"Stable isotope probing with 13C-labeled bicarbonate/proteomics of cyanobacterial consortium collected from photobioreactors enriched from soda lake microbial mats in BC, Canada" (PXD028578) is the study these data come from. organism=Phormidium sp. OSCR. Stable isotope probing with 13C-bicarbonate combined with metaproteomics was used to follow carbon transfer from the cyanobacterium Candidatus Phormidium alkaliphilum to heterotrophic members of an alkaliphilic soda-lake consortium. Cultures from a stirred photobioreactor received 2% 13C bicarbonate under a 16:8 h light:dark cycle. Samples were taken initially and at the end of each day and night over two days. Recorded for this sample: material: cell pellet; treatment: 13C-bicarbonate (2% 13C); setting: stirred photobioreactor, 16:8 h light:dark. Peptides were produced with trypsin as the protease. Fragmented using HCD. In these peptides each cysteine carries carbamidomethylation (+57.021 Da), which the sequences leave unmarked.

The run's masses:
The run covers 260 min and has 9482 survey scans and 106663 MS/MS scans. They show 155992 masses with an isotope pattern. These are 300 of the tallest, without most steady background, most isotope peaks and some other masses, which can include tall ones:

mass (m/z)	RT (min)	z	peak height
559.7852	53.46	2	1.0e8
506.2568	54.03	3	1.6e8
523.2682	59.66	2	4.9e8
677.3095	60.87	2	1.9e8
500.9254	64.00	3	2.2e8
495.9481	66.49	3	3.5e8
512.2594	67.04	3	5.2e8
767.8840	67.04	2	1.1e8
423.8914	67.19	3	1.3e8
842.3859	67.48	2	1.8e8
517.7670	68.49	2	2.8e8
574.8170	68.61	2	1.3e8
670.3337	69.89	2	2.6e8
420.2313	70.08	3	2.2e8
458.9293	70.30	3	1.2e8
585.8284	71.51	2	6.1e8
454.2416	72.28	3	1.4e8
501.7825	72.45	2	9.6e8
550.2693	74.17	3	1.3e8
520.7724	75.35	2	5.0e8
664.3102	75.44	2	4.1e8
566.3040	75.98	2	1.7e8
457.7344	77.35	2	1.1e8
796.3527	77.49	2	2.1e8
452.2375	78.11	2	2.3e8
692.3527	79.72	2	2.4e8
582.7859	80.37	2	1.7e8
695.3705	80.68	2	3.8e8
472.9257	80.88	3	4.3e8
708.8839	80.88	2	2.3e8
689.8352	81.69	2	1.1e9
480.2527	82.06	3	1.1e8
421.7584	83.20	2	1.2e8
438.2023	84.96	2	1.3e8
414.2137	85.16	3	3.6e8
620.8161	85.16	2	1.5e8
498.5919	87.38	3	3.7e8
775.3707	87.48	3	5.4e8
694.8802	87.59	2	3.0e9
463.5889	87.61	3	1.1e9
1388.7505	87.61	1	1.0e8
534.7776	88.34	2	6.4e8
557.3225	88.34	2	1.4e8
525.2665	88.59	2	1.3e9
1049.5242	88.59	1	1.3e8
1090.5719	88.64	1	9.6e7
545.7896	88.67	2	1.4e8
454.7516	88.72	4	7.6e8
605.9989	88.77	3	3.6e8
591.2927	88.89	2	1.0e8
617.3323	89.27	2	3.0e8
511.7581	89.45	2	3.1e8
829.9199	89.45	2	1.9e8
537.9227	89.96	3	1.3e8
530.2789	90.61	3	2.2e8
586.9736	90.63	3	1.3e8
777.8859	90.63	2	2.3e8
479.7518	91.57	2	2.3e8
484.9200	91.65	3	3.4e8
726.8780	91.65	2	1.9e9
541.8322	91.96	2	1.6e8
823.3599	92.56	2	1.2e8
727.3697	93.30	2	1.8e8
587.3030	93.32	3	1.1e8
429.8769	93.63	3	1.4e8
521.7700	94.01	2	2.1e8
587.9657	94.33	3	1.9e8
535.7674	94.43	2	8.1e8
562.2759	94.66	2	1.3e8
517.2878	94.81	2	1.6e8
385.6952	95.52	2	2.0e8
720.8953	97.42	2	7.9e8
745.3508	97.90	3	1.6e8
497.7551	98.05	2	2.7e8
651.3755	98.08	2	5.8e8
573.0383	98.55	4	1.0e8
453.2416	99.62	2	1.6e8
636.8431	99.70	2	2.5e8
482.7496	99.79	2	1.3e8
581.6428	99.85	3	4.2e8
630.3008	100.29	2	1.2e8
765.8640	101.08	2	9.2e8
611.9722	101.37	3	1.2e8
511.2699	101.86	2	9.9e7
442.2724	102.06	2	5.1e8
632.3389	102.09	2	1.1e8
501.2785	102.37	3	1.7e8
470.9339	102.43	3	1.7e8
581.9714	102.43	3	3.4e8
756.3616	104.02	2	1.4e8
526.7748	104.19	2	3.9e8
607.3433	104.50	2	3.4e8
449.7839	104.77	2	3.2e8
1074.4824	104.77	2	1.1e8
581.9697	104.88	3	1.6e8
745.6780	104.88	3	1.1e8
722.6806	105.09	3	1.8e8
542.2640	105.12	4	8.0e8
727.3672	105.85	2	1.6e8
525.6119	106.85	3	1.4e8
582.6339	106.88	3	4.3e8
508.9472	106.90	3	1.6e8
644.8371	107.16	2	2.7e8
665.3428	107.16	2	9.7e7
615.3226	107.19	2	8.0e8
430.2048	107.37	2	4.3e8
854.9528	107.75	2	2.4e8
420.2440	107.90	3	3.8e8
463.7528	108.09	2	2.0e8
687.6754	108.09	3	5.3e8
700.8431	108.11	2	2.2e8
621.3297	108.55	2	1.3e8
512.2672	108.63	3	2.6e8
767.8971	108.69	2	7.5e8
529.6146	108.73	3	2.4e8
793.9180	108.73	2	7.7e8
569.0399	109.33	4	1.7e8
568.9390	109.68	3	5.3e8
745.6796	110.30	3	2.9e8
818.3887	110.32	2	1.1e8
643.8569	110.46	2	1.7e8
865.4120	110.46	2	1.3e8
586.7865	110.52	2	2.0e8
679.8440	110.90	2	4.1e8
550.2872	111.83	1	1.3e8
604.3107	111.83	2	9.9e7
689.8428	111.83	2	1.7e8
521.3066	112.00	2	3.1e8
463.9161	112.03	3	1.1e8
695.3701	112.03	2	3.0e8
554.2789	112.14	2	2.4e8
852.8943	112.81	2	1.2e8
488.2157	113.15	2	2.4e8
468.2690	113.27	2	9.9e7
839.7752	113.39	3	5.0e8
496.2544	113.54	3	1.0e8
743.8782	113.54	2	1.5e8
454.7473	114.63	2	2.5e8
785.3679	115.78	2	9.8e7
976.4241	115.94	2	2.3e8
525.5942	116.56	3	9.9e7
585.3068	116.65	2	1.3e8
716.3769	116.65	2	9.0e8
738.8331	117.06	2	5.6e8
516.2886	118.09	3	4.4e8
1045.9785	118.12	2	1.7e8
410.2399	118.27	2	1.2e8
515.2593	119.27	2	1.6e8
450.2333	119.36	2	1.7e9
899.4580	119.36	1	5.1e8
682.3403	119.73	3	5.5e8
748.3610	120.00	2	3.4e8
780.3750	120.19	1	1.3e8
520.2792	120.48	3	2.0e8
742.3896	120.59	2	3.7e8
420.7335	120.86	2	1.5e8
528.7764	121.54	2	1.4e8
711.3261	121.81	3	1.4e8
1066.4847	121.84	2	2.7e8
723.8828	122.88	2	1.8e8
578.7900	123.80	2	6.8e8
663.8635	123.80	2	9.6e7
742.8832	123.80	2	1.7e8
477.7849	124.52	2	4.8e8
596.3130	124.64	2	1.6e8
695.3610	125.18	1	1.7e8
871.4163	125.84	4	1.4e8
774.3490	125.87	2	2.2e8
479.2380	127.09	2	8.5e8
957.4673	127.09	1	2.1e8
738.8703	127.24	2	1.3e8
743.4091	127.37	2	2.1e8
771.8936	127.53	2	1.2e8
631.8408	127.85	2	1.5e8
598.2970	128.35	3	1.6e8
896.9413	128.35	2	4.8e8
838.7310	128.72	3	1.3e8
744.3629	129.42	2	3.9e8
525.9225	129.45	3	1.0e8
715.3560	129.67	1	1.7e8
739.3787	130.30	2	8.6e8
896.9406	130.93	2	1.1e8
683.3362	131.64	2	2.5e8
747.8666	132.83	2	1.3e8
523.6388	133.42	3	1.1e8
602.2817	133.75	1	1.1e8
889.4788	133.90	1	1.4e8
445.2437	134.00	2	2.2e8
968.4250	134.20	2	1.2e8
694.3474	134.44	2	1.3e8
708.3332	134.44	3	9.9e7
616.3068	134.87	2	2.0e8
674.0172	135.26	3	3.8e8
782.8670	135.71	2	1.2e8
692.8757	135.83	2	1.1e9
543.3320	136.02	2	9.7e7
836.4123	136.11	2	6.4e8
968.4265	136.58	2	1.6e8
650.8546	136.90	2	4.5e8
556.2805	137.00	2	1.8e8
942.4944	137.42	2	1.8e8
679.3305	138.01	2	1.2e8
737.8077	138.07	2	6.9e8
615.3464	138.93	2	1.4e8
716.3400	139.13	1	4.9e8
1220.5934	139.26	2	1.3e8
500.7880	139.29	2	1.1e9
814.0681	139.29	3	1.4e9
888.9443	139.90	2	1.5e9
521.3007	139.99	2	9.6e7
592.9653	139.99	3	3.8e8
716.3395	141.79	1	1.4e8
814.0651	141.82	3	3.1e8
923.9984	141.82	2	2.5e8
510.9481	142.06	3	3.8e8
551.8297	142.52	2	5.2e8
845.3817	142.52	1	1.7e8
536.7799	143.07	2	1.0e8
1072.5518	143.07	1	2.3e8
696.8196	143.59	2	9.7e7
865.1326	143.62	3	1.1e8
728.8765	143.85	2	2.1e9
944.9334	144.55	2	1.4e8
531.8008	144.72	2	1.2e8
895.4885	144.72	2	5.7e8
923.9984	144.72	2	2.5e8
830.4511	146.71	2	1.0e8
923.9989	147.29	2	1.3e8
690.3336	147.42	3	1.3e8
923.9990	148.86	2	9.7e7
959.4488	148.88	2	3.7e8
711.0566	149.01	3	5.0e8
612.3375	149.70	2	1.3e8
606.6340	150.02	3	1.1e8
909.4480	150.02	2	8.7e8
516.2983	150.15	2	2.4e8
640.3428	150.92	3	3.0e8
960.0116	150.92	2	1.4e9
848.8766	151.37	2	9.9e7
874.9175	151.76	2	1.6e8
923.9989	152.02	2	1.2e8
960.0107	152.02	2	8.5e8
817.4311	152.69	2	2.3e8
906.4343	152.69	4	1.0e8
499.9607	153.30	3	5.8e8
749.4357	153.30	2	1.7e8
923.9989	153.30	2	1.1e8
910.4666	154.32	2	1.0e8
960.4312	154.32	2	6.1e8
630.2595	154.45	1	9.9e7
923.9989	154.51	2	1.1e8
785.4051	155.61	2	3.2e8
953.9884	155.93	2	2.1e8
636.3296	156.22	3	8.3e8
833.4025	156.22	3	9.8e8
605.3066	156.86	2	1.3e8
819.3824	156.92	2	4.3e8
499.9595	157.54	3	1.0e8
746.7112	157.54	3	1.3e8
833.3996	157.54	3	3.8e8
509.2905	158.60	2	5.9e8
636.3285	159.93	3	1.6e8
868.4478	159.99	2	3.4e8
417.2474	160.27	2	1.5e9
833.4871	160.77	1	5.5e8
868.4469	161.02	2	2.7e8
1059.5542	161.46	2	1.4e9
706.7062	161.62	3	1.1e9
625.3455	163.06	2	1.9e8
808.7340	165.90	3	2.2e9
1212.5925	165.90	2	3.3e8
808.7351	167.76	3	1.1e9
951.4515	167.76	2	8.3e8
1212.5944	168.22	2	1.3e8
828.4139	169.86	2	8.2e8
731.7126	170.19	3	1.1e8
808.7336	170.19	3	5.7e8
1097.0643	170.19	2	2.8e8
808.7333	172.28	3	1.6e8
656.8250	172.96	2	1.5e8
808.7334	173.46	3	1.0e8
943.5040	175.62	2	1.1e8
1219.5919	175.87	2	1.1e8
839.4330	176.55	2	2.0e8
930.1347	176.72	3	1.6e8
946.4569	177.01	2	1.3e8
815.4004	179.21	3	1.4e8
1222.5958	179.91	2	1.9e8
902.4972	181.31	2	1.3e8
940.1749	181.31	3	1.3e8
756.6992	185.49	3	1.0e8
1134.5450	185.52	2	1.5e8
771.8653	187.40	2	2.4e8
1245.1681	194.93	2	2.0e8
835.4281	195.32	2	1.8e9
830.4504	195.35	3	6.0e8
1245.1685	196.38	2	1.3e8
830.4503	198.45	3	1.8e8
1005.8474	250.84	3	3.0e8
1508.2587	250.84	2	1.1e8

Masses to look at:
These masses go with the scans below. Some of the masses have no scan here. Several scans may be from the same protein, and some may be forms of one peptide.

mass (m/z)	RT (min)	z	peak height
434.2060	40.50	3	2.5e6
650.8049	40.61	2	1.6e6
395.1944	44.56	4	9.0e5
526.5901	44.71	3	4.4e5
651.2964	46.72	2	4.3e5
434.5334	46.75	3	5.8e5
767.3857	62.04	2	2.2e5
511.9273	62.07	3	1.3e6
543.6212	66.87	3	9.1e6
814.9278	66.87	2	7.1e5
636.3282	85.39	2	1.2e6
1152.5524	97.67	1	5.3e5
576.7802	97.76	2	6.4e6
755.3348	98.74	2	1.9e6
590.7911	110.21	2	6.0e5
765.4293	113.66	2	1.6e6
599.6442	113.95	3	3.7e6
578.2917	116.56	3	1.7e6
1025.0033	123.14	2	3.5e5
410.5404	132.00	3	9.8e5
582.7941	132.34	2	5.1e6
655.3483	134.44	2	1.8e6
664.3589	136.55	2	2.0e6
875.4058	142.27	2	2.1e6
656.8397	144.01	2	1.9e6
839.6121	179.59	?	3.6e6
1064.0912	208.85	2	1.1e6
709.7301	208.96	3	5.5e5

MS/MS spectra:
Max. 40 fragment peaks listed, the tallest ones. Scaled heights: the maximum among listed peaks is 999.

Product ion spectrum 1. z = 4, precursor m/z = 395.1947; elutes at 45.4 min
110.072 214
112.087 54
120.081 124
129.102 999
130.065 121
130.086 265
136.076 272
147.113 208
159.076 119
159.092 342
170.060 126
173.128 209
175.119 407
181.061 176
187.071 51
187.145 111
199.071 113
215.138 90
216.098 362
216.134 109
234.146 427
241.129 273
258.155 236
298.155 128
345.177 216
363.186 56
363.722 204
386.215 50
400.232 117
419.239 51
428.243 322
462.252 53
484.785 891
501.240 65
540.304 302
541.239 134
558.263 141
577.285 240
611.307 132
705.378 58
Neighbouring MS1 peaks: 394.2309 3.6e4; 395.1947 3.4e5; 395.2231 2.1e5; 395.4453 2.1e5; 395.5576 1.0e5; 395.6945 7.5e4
Fragment matches: nothing assigned
Top candidate: unidentified

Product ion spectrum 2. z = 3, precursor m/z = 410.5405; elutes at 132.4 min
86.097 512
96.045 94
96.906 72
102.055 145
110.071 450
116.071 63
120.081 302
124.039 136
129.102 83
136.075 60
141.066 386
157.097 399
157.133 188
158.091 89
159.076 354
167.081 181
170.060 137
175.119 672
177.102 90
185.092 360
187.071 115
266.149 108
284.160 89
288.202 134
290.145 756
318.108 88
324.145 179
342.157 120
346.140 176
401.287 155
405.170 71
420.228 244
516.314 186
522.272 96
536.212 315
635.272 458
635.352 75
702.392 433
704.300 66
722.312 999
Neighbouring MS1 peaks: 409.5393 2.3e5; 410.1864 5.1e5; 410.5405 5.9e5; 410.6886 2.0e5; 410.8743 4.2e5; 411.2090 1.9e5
Fragment matches:
mz,ion
175.12,y1
86.10,imm(L/I)
110.07,imm(H)
702.39,y5
159.08,a2
120.08,imm(F)
420.23,y6 2+
516.31,y4
401.29,y3
102.06,imm(E)
288.20,y2
342.16,internal GFH
187.07,b2
522.27,y8 2+
158.09,y1-NH3
Top candidate: GEGFHWDLIR, 0.99

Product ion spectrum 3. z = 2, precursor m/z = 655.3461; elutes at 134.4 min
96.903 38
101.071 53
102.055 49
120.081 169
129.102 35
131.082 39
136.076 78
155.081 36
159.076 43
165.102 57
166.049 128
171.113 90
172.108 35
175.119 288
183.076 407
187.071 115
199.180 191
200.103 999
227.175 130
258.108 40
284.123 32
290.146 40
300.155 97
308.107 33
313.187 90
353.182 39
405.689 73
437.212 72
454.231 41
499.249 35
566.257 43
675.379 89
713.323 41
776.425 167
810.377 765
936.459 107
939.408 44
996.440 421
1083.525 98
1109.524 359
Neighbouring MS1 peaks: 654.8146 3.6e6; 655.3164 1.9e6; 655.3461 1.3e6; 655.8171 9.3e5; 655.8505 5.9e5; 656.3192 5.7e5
Fragment matches:
mz,ion
175.12,y1
199.18,a2
120.08,imm(F)
776.43,y8
227.18,b2
936.46,y9
1083.53,y10
675.38,y7
Top candidate: LLFCTGTAGLTR, 0.90
Probably mixed in: AQLGEPFEFDR (2+, m/z 654.81): b2 200.10, y2 290.15, b3 313.19, y3 437.21, b5 499.25, y4 566.26, y5 713.32, y6 810.38, y8 996.44, y9 1109.52

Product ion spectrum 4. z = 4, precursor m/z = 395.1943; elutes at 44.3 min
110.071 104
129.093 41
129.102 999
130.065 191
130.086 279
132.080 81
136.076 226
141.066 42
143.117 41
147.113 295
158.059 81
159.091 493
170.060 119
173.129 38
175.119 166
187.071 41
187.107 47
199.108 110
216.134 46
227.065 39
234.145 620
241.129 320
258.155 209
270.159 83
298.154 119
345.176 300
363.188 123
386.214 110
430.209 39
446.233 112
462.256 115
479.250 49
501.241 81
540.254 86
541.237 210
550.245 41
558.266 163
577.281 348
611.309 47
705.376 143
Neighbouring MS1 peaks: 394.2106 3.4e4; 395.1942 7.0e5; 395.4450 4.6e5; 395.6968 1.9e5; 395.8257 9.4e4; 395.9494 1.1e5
Fragment matches: nothing assigned
Top candidate: no peptide assigned

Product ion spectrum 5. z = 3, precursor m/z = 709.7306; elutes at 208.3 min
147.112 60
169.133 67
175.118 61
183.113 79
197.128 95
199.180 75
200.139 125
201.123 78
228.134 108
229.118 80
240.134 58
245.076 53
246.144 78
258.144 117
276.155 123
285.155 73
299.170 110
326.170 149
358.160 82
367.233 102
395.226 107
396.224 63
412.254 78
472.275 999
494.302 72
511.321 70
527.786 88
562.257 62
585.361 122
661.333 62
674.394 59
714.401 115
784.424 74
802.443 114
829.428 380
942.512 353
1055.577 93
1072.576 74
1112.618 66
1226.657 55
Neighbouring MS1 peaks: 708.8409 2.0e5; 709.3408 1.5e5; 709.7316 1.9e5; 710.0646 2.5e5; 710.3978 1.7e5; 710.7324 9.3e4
Fragment matches:
mz,ion
472.28,y4
829.43,y7
942.51,y8
326.17,internal PVE
200.14,a2
276.16,y2
585.36,y5
258.14,y2-H2O
714.40,y6
802.44,b8
299.17,b3
228.13,b2
395.23,b4-NH3
197.13,internal PV
358.16,internal LDE
229.12,internal LD
412.25,b4
201.12,internal LD-CO
1072.58,b11
285.16,internal NGL
511.32,b5
169.13,internal PV-CO
1112.62,y10
147.11,y1
1226.66,y11
245.08,internal DE
Top candidate: QVAIVYAGVNGLLDEIPVEK, 0.99

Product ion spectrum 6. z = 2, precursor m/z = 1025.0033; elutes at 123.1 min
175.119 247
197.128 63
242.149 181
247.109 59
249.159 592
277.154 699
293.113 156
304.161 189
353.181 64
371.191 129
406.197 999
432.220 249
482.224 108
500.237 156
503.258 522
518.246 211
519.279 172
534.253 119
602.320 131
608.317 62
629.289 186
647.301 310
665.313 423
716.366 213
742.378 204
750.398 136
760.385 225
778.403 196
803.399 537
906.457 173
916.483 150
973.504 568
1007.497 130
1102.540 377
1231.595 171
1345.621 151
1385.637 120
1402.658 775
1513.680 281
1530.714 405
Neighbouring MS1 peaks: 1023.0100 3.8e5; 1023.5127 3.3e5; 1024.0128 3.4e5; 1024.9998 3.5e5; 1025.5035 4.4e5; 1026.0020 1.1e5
Fragment matches:
mz,ion
406.20,b3
1402.66,y13
277.15,b2
249.16,a2
973.50,y9
803.40,y7
503.26,y4
1530.71,y14
1102.54,y10
1513.68,y14-NH3
432.22,y3
175.12,y1
716.37,y6
304.16,y2
242.15,internal IQ
519.28,b4
1231.60,y11
293.11,internal YE
1345.62,y12
916.48,y8
602.32,y5
371.19,internal EIQ
1385.64,y13-NH3
534.25,internal YEIQ
353.18,internal EIQ-H2O
Top candidate: LYEIQGNEEGLSNVAQER, 0.90

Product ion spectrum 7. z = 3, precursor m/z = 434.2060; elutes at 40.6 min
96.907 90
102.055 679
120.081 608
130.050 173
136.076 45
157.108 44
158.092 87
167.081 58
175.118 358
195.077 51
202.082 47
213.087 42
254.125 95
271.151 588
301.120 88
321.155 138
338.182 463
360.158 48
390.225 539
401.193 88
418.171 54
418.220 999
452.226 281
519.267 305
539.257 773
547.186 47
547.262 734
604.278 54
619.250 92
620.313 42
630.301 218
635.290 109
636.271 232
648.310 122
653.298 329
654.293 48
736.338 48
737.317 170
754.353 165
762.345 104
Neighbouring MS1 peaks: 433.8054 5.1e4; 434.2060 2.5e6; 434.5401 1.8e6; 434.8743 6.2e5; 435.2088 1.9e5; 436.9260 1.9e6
Fragment matches:
mz,ion
418.22,b3
539.26,y4
547.26,b4
102.06,imm(E)
120.08,imm(F)
271.15,b2
390.23,a3
338.18,y2
175.12,y1
653.30,y5
519.27,a4
452.23,y3
636.27,y5-NH3
630.30,b5-H2O
737.32,y6-NH3
754.35,y6
321.16,y2-NH3
648.31,b5
635.29,y5-H2O
762.35,b6
254.13,b2-NH3
401.19,b3-NH3
158.09,y1-NH3
736.34,y6-H2O
202.08,internal NS
136.08,imm(Y)
157.11,y1-H2O
620.31,a5
Top candidate: RNFETNSNYR, 0.99

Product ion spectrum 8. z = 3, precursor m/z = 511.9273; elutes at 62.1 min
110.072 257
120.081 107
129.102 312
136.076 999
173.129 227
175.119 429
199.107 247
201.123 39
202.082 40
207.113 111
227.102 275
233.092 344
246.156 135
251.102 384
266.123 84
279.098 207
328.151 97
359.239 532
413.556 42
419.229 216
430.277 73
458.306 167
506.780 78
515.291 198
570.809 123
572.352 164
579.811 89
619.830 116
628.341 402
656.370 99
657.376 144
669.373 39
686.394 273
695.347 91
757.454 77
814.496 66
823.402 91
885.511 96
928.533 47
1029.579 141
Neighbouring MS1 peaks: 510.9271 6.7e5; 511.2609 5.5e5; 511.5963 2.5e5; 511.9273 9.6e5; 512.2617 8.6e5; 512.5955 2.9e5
Fragment matches:
mz,ion
136.08,imm(Y)
359.24,y3
175.12,y1
628.34,y11 2+
251.10,a2
227.10,internal PE
686.39,y6
199.11,internal PE-CO
419.23,y11 3+
279.10,b2
515.29,y9 2+
458.31,y4
572.35,y5
1029.58,y9
246.16,y2
570.81,y10-H2O 2+
619.83,y11-NH3 2+
328.15,internal PET
579.81,y10 2+
506.78,y9-NH3 2+
814.50,y7
928.53,y8
669.37,y6-NH3
Top candidate: YDPETNKNNVLAR, 0.99

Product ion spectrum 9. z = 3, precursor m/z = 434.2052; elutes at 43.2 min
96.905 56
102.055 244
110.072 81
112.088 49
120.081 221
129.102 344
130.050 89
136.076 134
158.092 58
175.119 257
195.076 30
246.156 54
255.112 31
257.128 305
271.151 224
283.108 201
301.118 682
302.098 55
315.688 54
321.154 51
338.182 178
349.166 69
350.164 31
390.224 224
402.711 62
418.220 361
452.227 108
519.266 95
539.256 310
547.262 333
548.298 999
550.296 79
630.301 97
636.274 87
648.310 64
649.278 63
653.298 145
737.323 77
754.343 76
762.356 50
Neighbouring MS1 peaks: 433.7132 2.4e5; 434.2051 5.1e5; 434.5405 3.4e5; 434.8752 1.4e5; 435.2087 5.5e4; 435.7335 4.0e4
Same precursor as scan 7, but 3 min later. Shared peaks include scan 7's b5, b6, y1, y2, y3, y4, y5 and y6.
Fragment matches:
mz,ion
418.22,b3
547.26,b4
539.26,y4
175.12,y1
102.06,imm(E)
271.15,b2
390.22,a3
120.08,imm(F)
338.18,y2
653.30,y5
136.08,imm(Y)
452.23,y3
630.30,b5-H2O
519.27,a4
636.27,y5-NH3
737.32,y6-NH3
754.34,y6
648.31,b5
158.09,y1-NH3
321.15,y2-NH3
762.36,b6
112.09,imm(R-NH3)
Top candidate: RNFETNSNYR, 0.99

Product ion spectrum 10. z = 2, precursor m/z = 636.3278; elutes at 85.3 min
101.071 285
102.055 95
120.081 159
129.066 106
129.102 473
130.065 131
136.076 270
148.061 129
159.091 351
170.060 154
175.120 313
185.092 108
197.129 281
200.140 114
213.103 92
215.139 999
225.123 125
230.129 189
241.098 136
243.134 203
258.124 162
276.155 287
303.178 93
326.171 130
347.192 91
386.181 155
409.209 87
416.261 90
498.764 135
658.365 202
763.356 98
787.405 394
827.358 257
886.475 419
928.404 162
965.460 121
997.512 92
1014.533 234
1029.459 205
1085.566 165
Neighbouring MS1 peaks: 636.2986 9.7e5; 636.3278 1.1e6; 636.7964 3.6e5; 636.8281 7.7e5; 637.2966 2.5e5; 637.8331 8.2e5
Fragment matches:
mz,ion
886.48,y7
787.41,y6
159.09,imm(W)
175.12,y1
101.07,imm(Q)
1014.53,y8
658.37,y5
230.13,a2
1085.57,y9
258.12,b2
386.18,b3
498.76,y8-H2O 2+
102.06,imm(E)
303.18,y2
997.51,y8-NH3
416.26,y3
Top candidate: WAQVENQLQR, 0.99

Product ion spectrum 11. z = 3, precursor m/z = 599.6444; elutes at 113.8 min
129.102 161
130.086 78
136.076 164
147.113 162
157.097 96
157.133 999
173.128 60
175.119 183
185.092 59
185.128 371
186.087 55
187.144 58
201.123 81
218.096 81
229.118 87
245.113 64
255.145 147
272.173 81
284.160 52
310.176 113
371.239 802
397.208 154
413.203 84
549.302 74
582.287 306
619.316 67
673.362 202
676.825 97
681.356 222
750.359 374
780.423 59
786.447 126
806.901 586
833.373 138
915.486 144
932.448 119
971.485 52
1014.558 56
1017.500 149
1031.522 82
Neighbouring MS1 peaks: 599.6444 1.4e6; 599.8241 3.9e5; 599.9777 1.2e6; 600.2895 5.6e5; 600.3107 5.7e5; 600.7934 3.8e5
Fragment matches:
mz,ion
157.13,a2
806.90,y14 2+
750.36,y13 2+
185.13,b2
582.29,y5
681.36,y6
136.08,imm(Y)
147.11,y1
129.10,y1-H2O
397.21,y3
1017.50,b9
310.18,y2
676.83,y12 2+
157.10,internal VG
229.12,internal EV
201.12,internal EV-CO
130.09,y1-NH3
619.32,y11 2+
780.42,y7
186.09,internal GQ
Top candidate: AILFDRDGEVVGQSYK, 0.99

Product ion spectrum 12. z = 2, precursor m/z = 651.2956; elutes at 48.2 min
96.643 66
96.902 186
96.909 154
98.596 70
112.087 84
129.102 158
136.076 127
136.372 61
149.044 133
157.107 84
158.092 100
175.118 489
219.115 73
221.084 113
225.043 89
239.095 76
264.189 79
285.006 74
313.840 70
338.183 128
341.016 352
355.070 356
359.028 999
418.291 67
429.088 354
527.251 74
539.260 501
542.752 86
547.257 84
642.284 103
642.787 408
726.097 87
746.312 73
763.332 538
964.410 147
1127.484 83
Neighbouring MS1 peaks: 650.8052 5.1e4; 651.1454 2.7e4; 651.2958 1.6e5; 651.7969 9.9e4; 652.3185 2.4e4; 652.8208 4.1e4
Relative to scan 7, the neutral mass is about 0.98 Da heavier. Shared peaks include that scan's b4, y1, y2 and y4. Moved by the same mass: scan 7's b6 to 763.33.
Fragment matches:
mz,ion
763.33,b6
539.26,y4
175.12,y1
642.79,parent-NH3 2+
964.41,b8
338.18,y2
136.08,imm(Y)
642.28,parent-H2O 2+
158.09,y1-NH3
547.26,b4
112.09,imm(R-NH3)
157.11,y1-H2O
1127.48,b9
746.31,b6-NH3
Top candidate: RNFETN[+0.9840]SNYR, 0.60

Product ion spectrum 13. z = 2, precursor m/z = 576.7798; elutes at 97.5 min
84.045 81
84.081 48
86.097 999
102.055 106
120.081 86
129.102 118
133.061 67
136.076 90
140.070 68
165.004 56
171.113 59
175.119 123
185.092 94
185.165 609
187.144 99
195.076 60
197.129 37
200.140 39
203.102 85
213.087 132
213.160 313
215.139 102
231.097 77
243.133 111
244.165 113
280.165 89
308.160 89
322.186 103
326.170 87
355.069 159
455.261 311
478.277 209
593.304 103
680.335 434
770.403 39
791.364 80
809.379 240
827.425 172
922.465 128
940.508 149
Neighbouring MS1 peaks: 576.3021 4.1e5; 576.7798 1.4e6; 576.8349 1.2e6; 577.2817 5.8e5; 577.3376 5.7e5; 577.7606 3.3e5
Fragment matches:
mz,ion
86.10,imm(L/I)
680.34,y6
809.38,y7
478.28,y4
213.09,b2-H2O
922.47,y8
175.12,y1
243.13,internal LE
102.06,a1
322.19,y2
593.30,y5
215.14,internal TL
187.14,internal TL-CO
326.17,b3-H2O
120.08,imm(F)
203.10,a2
84.05,imm(E-H2O)
791.36,y7-H2O
231.10,b2
197.13,internal TL-H2O
Top candidate: ETLESDGVFR, 0.99

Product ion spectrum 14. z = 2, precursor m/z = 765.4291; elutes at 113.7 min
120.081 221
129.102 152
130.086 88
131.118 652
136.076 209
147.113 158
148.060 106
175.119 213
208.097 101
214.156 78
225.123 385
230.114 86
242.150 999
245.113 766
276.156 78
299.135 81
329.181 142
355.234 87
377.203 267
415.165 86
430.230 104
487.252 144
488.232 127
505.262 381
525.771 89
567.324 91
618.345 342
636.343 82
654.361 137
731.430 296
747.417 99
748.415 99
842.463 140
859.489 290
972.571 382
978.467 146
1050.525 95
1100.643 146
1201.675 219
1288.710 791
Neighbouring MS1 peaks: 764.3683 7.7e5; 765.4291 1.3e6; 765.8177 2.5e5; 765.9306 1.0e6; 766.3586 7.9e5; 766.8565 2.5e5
Fragment matches:
mz,ion
242.15,b2
1288.71,y11
225.12,b2-NH3
972.57,y8
505.26,y4
618.35,y5
731.43,y6
859.49,y7
377.20,y3
1201.68,y10
147.11,y1
129.10,y1-H2O
487.25,y4-H2O
329.18,b3
842.46,y7-NH3
488.23,y4-NH3
430.23,b4
130.09,y1-NH3
355.23,internal LQL
230.11,internal TQ
636.34,y11-NH3 2+
276.16,y2
214.16,a2
Top candidate: LQSTQLQLIQTEK, 0.99

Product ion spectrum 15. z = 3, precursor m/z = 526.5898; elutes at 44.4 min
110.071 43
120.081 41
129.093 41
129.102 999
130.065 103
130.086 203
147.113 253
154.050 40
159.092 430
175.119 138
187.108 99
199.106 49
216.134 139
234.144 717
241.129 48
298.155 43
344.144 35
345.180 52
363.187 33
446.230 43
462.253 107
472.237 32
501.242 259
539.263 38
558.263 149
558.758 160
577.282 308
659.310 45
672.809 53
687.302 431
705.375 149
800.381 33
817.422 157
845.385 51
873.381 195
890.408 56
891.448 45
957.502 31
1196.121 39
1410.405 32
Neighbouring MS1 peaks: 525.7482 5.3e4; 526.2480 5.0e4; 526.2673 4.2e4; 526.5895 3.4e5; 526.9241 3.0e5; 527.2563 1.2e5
Fragment matches: nothing assigned
Top candidate: unassigned

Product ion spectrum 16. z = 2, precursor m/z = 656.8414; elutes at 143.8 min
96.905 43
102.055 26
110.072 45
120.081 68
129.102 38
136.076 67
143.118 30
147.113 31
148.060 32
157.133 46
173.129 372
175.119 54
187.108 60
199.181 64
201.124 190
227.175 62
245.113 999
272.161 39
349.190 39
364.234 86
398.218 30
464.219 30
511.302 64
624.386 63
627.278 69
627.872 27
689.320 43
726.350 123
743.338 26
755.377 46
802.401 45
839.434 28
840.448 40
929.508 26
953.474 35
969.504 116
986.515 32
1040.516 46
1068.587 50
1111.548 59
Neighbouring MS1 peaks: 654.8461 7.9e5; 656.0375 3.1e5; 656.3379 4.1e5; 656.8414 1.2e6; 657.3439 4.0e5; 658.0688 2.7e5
Fragment matches:
mz,ion
245.11,y2
969.50,b8
364.23,b3
120.08,imm(F)
511.30,b4
199.18,a2
624.39,b5
227.18,b2
110.07,imm(H)
148.06,y1
398.22,internal LHF
102.06,imm(E)
Top candidate: ILHFISEEVPE, 0.98
Probably mixed in: SLASNIVYDAMK (2+, m/z 656.33): y1 147.11, b2 201.12, b3 272.16, y3 349.19, y4 464.22, y5 627.28, y6 726.35, y7 839.43, y8 953.47, y10 1111.55

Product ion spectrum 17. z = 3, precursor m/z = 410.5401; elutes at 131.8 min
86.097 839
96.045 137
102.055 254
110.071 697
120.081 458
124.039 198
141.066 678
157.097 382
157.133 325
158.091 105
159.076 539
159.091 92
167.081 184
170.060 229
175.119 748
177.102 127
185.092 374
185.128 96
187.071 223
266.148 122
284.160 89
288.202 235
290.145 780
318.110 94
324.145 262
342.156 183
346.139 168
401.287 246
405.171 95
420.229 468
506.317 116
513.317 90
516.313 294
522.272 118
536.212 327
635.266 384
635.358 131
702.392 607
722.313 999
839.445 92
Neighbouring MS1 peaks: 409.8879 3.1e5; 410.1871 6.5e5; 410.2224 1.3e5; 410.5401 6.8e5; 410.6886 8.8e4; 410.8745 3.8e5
The same precursor as scan 2. Shared peaks include that scan's b2, y1, y2, y3, y4, y5, y6 2+ and y8 2+.
Fragment matches:
mz,ion
86.10,imm(L/I)
175.12,y1
110.07,imm(H)
702.39,y5
159.08,a2
420.23,y6 2+
120.08,imm(F)
516.31,y4
324.15,internal HW
102.06,imm(E)
401.29,y3
288.20,y2
187.07,b2
342.16,internal GFH
522.27,y8 2+
158.09,y1-NH3
839.45,y6
159.09,imm(W)
Top candidate: GEGFHWDLIR, 0.99

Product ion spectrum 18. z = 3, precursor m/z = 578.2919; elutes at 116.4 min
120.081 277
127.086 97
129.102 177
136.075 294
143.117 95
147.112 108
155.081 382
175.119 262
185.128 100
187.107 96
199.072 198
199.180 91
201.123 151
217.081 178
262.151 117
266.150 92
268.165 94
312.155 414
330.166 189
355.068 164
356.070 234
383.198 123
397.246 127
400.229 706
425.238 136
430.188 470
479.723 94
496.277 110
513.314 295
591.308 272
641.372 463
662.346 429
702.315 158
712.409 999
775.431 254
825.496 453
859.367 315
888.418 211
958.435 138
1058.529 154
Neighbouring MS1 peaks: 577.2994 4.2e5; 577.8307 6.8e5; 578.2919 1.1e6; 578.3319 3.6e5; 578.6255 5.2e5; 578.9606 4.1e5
Fragment matches:
mz,ion
430.19,b7 2+
662.35,y6
312.16,internal SIE-H2O
859.37,b7
136.08,imm(Y)
591.31,y5
175.12,y1
775.43,y7
330.17,internal SIE
958.44,b8
262.15,y2
479.72,b8 2+
Top candidate: RGHTYEDVLASIESR, 0.90

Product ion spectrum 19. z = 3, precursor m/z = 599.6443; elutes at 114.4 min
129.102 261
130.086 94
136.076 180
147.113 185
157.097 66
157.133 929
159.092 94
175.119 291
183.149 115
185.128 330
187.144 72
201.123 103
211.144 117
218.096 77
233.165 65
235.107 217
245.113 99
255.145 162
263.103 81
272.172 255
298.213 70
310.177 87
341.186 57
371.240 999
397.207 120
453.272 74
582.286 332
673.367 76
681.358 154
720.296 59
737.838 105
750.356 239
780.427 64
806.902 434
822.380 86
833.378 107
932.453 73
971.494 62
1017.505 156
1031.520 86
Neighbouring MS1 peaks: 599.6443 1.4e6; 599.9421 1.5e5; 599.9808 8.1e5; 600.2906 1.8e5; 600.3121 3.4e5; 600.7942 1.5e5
The same precursor as scan 11. Recurring here: scan 11's y1, y2, y3, y5, y6, y7, y13 2+ and y14 2+.
Fragment matches:
mz,ion
157.13,a2
806.90,y14 2+
582.29,y5
185.13,b2
129.10,y1-H2O
750.36,y13 2+
235.11,internal FD-CO
147.11,y1
136.08,imm(Y)
1017.51,b9
681.36,y6
397.21,y3
130.09,y1-NH3
310.18,y2
263.10,internal FD
298.21,b3
157.10,internal VG
780.43,y7
341.19,y6 2+
Top candidate: AILFDRDGEVVGQSYK, 0.99

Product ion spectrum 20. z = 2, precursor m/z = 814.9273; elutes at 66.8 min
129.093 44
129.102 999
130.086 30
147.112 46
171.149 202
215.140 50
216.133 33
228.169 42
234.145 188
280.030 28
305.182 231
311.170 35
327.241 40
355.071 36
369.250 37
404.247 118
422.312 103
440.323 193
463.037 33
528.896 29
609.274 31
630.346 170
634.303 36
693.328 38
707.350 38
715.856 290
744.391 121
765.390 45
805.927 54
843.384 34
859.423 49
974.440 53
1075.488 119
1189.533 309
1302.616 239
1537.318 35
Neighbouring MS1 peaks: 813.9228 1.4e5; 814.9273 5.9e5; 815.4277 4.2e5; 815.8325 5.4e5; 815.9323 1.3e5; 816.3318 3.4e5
Fragment matches:
mz,ion
129.10,y1-H2O
1189.53,y11
715.86,y13 2+
1302.62,y12
305.18,y3
171.15,a2
440.32,b4
234.15,y2
630.35,y6
744.39,y7
1075.49,y10
404.25,y4
422.31,b4-H2O
805.93,parent-H2O 2+
974.44,y9
859.42,y8
147.11,y1
765.39,y14 2+
228.17,internal VK
327.24,b3
707.35,y13-NH3 2+
216.13,y2-H2O
130.09,y1-NH3
Top candidate: VVKLNTDDNPEVASK, 0.99

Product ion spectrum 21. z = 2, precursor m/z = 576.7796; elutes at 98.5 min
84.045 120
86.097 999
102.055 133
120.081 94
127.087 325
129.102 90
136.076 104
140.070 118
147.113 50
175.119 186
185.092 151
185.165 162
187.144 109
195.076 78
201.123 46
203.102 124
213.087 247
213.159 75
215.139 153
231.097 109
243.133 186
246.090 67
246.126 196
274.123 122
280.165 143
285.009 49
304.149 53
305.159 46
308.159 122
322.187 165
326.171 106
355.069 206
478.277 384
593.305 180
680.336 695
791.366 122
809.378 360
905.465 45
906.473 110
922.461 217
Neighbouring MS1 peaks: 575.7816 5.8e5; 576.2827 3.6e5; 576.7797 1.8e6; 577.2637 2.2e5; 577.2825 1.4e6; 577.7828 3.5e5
The same precursor as scan 13. Recurring here: that scan's b2, y1, y2, y4, y5, y6, y7 and y8.
Fragment matches:
mz,ion
86.10,imm(L/I)
680.34,y6
478.28,y4
809.38,y7
213.09,b2-H2O
922.46,y8
243.13,internal LE
175.12,y1
593.31,y5
322.19,y2
215.14,internal TL
102.06,a1
203.10,a2
791.37,y7-H2O
84.05,imm(E-H2O)
231.10,b2
187.14,internal TL-CO
326.17,b3-H2O
120.08,imm(F)
305.16,y2-NH3
Top candidate: ETLESDGVFR, 0.99

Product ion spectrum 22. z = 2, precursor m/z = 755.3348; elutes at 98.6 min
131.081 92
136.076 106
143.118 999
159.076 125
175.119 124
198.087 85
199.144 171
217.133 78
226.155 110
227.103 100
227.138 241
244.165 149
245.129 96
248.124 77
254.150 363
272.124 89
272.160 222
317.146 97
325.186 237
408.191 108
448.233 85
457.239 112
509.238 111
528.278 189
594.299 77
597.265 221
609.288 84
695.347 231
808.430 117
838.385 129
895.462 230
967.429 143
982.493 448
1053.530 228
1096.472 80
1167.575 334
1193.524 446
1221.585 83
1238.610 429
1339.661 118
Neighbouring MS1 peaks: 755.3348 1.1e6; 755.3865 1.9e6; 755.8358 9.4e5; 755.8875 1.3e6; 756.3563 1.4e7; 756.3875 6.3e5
Fragment matches:
mz,ion
1193.52,y9
597.27,y9 2+
967.43,y7
838.39,y6
159.08,b2
175.12,y1
317.15,b4
131.08,a2
198.09,b3-H2O
448.23,y3
1096.47,y8
Top candidate: ASGTPEEFQDCLR, 0.99

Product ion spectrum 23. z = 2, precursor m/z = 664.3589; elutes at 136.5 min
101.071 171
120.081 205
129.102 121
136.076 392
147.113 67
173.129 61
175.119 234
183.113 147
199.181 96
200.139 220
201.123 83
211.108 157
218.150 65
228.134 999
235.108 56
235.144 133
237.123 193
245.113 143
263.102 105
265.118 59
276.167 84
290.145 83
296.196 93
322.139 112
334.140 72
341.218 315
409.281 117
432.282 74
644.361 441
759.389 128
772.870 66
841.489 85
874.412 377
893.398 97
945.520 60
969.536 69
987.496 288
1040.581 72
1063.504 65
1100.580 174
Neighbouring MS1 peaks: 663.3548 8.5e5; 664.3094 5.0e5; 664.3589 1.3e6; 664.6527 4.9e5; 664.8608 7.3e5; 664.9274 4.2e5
Fragment matches:
mz,ion
228.13,b2
644.36,y6
874.41,y8
341.22,b3
987.50,y9
200.14,a2
1100.58,y10
211.11,b2-NH3
759.39,y7
129.10,y1-H2O
201.12,y2-NH3
432.28,y4
147.11,y1
218.15,y2
Top candidate: INLLDDPDTIAK, 0.99

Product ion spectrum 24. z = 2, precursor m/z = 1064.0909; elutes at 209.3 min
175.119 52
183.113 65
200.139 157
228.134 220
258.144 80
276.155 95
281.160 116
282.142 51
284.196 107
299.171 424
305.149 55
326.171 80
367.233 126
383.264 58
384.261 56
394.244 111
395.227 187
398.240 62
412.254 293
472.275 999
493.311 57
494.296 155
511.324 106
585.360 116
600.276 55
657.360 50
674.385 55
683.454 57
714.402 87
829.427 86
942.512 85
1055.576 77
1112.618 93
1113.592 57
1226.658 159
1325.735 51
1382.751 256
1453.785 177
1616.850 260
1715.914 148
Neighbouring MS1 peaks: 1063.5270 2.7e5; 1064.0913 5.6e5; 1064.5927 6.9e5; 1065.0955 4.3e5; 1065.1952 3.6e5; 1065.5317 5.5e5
Same neutral mass as scan 5, in a different charge state. Shared peaks include scan 5's y2, y4, y5, y6, y7, y8, y10 and y11.
Fragment matches:
mz,ion
472.28,y4
299.17,b3
412.25,b4
1616.85,y15
1382.75,y13
228.13,b2
395.23,b4-NH3
1453.79,y14
1226.66,y11
200.14,a2
494.30,b5-NH3
1715.91,y16
281.16,b3-H2O
585.36,y5
394.24,b4-H2O
284.20,internal VAI
511.32,b5
276.16,y2
1112.62,y10
714.40,y6
829.43,y7
942.51,y8
326.17,internal PVE
258.14,y2-H2O
1055.58,parent-NH3 2+
398.24,internal NGLL
383.26,internal VAIV
493.31,b5-H2O
384.26,a4
674.39,b6
1325.74,y12
282.14,b3-NH3
657.36,b6-NH3
Top candidate: QVAIVYAGVNGLLDEIPVEK, 0.99

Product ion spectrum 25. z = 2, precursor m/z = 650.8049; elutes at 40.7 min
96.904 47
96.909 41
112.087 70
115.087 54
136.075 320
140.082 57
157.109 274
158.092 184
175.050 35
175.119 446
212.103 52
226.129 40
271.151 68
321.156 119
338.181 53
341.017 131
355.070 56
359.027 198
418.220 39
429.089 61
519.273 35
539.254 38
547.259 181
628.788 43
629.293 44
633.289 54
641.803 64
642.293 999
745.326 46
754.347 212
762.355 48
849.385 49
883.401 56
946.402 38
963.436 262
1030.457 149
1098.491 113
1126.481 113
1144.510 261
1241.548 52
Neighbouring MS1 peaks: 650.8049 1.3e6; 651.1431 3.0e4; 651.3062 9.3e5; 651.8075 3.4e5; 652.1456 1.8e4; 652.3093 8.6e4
The same neutral mass as scan 7, in a different charge state and at about the same time. Shared peaks include scan 7's b2, b3, b4, b6, y1, y2, y4 and y6.
Fragment matches:
mz,ion
642.29,parent-NH3 2+
175.12,y1
136.08,imm(Y)
157.11,y1-H2O
963.44,b8
1144.51,y9
754.35,y6
158.09,y1-NH3
547.26,b4
1030.46,y8
321.16,y2-NH3
1098.49,a9
1126.48,b9
112.09,imm(R-NH3)
271.15,b2
641.80,parent-H2O 2+
883.40,y7
338.18,y2
849.39,b7
762.36,b6
745.33,b6-NH3
418.22,b3
946.40,b8-NH3
539.25,y4
Top candidate: RNFETNSNYR, 0.99

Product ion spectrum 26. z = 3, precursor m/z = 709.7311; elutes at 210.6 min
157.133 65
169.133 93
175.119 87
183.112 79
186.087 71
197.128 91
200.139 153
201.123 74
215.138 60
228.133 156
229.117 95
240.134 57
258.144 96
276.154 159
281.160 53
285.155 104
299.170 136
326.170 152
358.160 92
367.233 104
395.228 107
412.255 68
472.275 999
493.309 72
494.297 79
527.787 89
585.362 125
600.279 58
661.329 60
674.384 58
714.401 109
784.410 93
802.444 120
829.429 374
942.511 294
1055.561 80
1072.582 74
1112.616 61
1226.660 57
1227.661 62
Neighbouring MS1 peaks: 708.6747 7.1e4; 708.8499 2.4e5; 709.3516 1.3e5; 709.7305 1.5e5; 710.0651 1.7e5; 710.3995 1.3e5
The same precursor as scan 5, but 2 min later. The peaks in common include scan 5's y2, y4, y5, y6, y7, y8, y10 and y11.
Fragment matches:
mz,ion
472.28,y4
829.43,y7
942.51,y8
276.15,y2
228.13,b2
200.14,a2
326.17,internal PVE
299.17,b3
585.36,y5
802.44,b8
714.40,y6
395.23,b4-NH3
285.16,internal NGL
258.14,y2-H2O
229.12,internal LD
169.13,internal PV-CO
358.16,internal LDE
197.13,internal PV
494.30,b5-NH3
201.12,internal LD-CO
1072.58,b11
493.31,b5-H2O
412.26,b4
1227.66,y11 iso1
1112.62,y10
674.38,b6
1226.66,y11
281.16,b3-H2O
Top candidate: QVAIVYAGVNGLLDEIPVEK, 0.99

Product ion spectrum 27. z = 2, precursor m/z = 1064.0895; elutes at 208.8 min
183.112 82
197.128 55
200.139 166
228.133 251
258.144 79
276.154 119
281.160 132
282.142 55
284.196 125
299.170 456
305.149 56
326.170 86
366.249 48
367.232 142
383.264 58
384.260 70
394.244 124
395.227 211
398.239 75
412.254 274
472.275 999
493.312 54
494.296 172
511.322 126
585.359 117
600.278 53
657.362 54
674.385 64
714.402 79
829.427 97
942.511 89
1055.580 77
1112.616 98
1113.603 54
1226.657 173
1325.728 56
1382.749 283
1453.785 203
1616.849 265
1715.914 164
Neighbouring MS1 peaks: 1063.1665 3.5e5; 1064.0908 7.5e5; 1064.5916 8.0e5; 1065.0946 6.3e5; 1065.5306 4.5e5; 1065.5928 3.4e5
Same precursor as scan 24. Shared peaks include that scan's y8, y10, y11, y12, y13, y14, y15 and y16.
Fragment matches:
mz,ion
472.28,y4
299.17,b3
1382.75,y13
412.25,b4
1616.85,y15
228.13,b2
395.23,b4-NH3
1453.79,y14
1226.66,y11
494.30,b5-NH3
200.14,a2
1715.91,y16
281.16,b3-H2O
511.32,b5
284.20,internal VAI
394.24,b4-H2O
276.15,y2
585.36,y5
1112.62,y10
829.43,y7
942.51,y8
326.17,internal PVE
714.40,y6
258.14,y2-H2O
398.24,internal NGLL
384.26,a4
674.39,b6
383.26,internal VAIV
1325.73,y12
282.14,b3-NH3
197.13,internal PV
493.31,b5-H2O
657.36,b6-NH3
Top candidate: QVAIVYAGVNGLLDEIPVEK, 0.99

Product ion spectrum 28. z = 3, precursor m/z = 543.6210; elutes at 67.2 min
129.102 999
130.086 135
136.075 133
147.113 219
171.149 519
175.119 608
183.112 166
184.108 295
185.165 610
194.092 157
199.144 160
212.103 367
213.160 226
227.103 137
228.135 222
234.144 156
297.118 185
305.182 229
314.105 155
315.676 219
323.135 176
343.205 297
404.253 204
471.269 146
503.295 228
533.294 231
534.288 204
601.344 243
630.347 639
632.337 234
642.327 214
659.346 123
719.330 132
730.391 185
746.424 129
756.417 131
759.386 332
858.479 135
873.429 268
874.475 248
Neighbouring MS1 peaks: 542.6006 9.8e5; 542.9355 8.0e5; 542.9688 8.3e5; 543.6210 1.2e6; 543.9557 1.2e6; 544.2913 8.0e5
The same neutral mass as scan 20, at another charge and at about the same time. The peaks in common include that scan's y1, y2, y3, y4 and y6.
Fragment matches:
mz,ion
129.10,y1-H2O
630.35,y6
171.15,a2
533.29,y5
305.18,y3
315.68,y6 2+
147.11,y1
404.25,y4
199.14,b2
234.14,y2
130.09,y1-NH3
Top candidate: VVKLNTDDNPEVASK, 0.99

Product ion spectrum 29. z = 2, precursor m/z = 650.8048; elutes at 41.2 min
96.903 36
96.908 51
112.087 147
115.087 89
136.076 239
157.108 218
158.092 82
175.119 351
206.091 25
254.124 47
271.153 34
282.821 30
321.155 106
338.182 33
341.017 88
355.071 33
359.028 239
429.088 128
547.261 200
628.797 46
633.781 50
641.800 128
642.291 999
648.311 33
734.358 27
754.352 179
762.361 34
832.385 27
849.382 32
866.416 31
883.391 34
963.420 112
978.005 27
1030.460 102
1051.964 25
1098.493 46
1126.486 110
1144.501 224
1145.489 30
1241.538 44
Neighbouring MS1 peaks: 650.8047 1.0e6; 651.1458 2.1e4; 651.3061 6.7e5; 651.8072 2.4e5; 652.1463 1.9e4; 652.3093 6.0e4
The same precursor as scan 25. Recurring here: that scan's b8, b9, y1, y2, y6, y7, y8 and y9.
Fragment matches:
mz,ion
642.29,parent-NH3 2+
175.12,y1
136.08,imm(Y)
1144.50,y9
157.11,y1-H2O
547.26,b4
754.35,y6
112.09,imm(R-NH3)
641.80,parent-H2O 2+
963.42,b8
1126.49,b9
321.16,y2-NH3
1030.46,y8
158.09,y1-NH3
254.12,b2-NH3
1098.49,a9
271.15,b2
883.39,y7
762.36,b6
338.18,y2
648.31,b5
849.38,b7
734.36,a6
Top candidate: RNFETNSNYR, 0.99

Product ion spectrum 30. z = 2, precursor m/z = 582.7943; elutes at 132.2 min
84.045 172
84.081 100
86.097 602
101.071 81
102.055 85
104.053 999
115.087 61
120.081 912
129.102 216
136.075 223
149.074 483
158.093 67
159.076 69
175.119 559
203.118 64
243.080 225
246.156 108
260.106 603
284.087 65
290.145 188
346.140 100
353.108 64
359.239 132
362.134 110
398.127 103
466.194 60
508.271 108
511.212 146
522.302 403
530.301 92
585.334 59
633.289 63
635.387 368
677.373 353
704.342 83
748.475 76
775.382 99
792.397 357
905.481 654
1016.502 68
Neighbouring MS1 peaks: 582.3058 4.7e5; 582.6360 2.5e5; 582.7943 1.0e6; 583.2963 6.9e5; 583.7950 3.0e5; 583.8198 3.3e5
Fragment matches:
mz,ion
104.05,imm(M)
120.08,imm(F)
905.48,y7
260.11,b2
86.10,imm(L/I)
175.12,y1
792.40,y6
677.37,y5
243.08,b2-NH3
84.05,imm(Q-NH3)
508.27,y8-H2O 2+
530.30,y4
101.07,imm(Q)
158.09,y1-NH3
Top candidate: MQLDFNQLR, 0.99

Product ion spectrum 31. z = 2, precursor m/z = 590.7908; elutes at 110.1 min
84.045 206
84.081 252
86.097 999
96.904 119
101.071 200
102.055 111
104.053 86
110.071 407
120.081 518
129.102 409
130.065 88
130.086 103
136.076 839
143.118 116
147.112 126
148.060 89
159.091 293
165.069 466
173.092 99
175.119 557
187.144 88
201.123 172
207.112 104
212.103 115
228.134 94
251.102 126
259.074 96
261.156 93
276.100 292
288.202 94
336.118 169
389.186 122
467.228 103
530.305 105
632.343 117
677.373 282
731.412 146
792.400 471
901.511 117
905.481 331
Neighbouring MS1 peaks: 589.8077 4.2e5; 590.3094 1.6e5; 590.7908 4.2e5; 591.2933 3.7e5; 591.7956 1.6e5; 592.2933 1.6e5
Against scan 30, this peptide measures about 15.99 Da heavier. Recurring here: that scan's y1, y4, y5, y6 and y7. Shifted by that mass: that scan's b2 to 276.10.
Fragment matches:
mz,ion
86.10,imm(L/I)
175.12,y1
120.08,imm(F)
792.40,y6
905.48,y7
276.10,b2
677.37,y5
84.05,imm(Q-NH3)
101.07,imm(Q)
389.19,b3
212.10,b2-CH4SO
530.31,y4
259.07,b2-NH3
288.20,y2
104.05,imm(M)
Top candidate: M[+15.9949]QLDFNQLR, 0.99

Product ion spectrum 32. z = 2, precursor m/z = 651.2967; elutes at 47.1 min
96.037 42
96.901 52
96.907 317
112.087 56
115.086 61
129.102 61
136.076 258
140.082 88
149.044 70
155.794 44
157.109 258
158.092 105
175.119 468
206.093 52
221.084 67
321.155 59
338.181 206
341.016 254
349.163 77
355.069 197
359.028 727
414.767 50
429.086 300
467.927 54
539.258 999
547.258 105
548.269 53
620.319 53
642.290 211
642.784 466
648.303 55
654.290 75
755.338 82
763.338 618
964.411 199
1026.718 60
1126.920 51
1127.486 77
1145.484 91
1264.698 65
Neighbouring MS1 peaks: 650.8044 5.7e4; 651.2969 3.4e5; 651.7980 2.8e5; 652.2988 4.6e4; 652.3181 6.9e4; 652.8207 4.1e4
Against scan 7, the neutral mass is about 0.98 Da heavier. The peaks in common include scan 7's b4, b5, y1, y2 and y4. Moved by the same mass: that scan's b6 to 763.34, y5 to 654.29, y6 to 755.34.
Fragment matches:
mz,ion
539.26,y4
763.34,b6
175.12,y1
642.78,parent-NH3 2+
157.11,y1-H2O
136.08,imm(Y)
642.29,parent-H2O 2+
338.18,y2
964.41,b8
547.26,b4
158.09,y1-NH3
1145.48,y9
755.34,y6
1127.49,b9
654.29,y5
321.16,y2-NH3
112.09,imm(R-NH3)
648.30,b5
620.32,a5
Top candidate: RNFETN[+0.9840]SNYR, 0.99

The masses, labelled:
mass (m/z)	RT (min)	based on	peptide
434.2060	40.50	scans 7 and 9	RNFETNSNYR
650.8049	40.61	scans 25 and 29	RNFETNSNYR
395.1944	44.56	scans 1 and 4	unknown
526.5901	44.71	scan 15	unknown
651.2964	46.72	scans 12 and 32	RNFETN[+0.9840]SNYR
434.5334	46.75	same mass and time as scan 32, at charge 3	RNFETN[+0.9840]SNYR
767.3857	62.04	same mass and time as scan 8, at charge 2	YDPETNKNNVLAR
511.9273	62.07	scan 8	YDPETNKNNVLAR
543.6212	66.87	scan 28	VVKLNTDDNPEVASK
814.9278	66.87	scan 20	VVKLNTDDNPEVASK
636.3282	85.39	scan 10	WAQVENQLQR
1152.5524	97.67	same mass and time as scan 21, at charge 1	ETLESDGVFR
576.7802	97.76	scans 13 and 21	ETLESDGVFR
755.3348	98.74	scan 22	ASGTPEEFQDCLR
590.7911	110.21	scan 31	M[+15.9949]QLDFNQLR
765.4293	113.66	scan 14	LQSTQLQLIQTEK
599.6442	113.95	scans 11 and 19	AILFDRDGEVVGQSYK
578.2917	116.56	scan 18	RGHTYEDVLASIESR
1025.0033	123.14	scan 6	LYEIQGNEEGLSNVAQER
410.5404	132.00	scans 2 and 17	GEGFHWDLIR
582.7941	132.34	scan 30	MQLDFNQLR
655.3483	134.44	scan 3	LLFCTGTAGLTR
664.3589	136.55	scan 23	INLLDDPDTIAK
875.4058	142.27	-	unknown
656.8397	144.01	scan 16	ILHFISEEVPE
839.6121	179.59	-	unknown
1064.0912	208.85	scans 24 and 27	QVAIVYAGVNGLLDEIPVEK
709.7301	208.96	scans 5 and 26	QVAIVYAGVNGLLDEIPVEK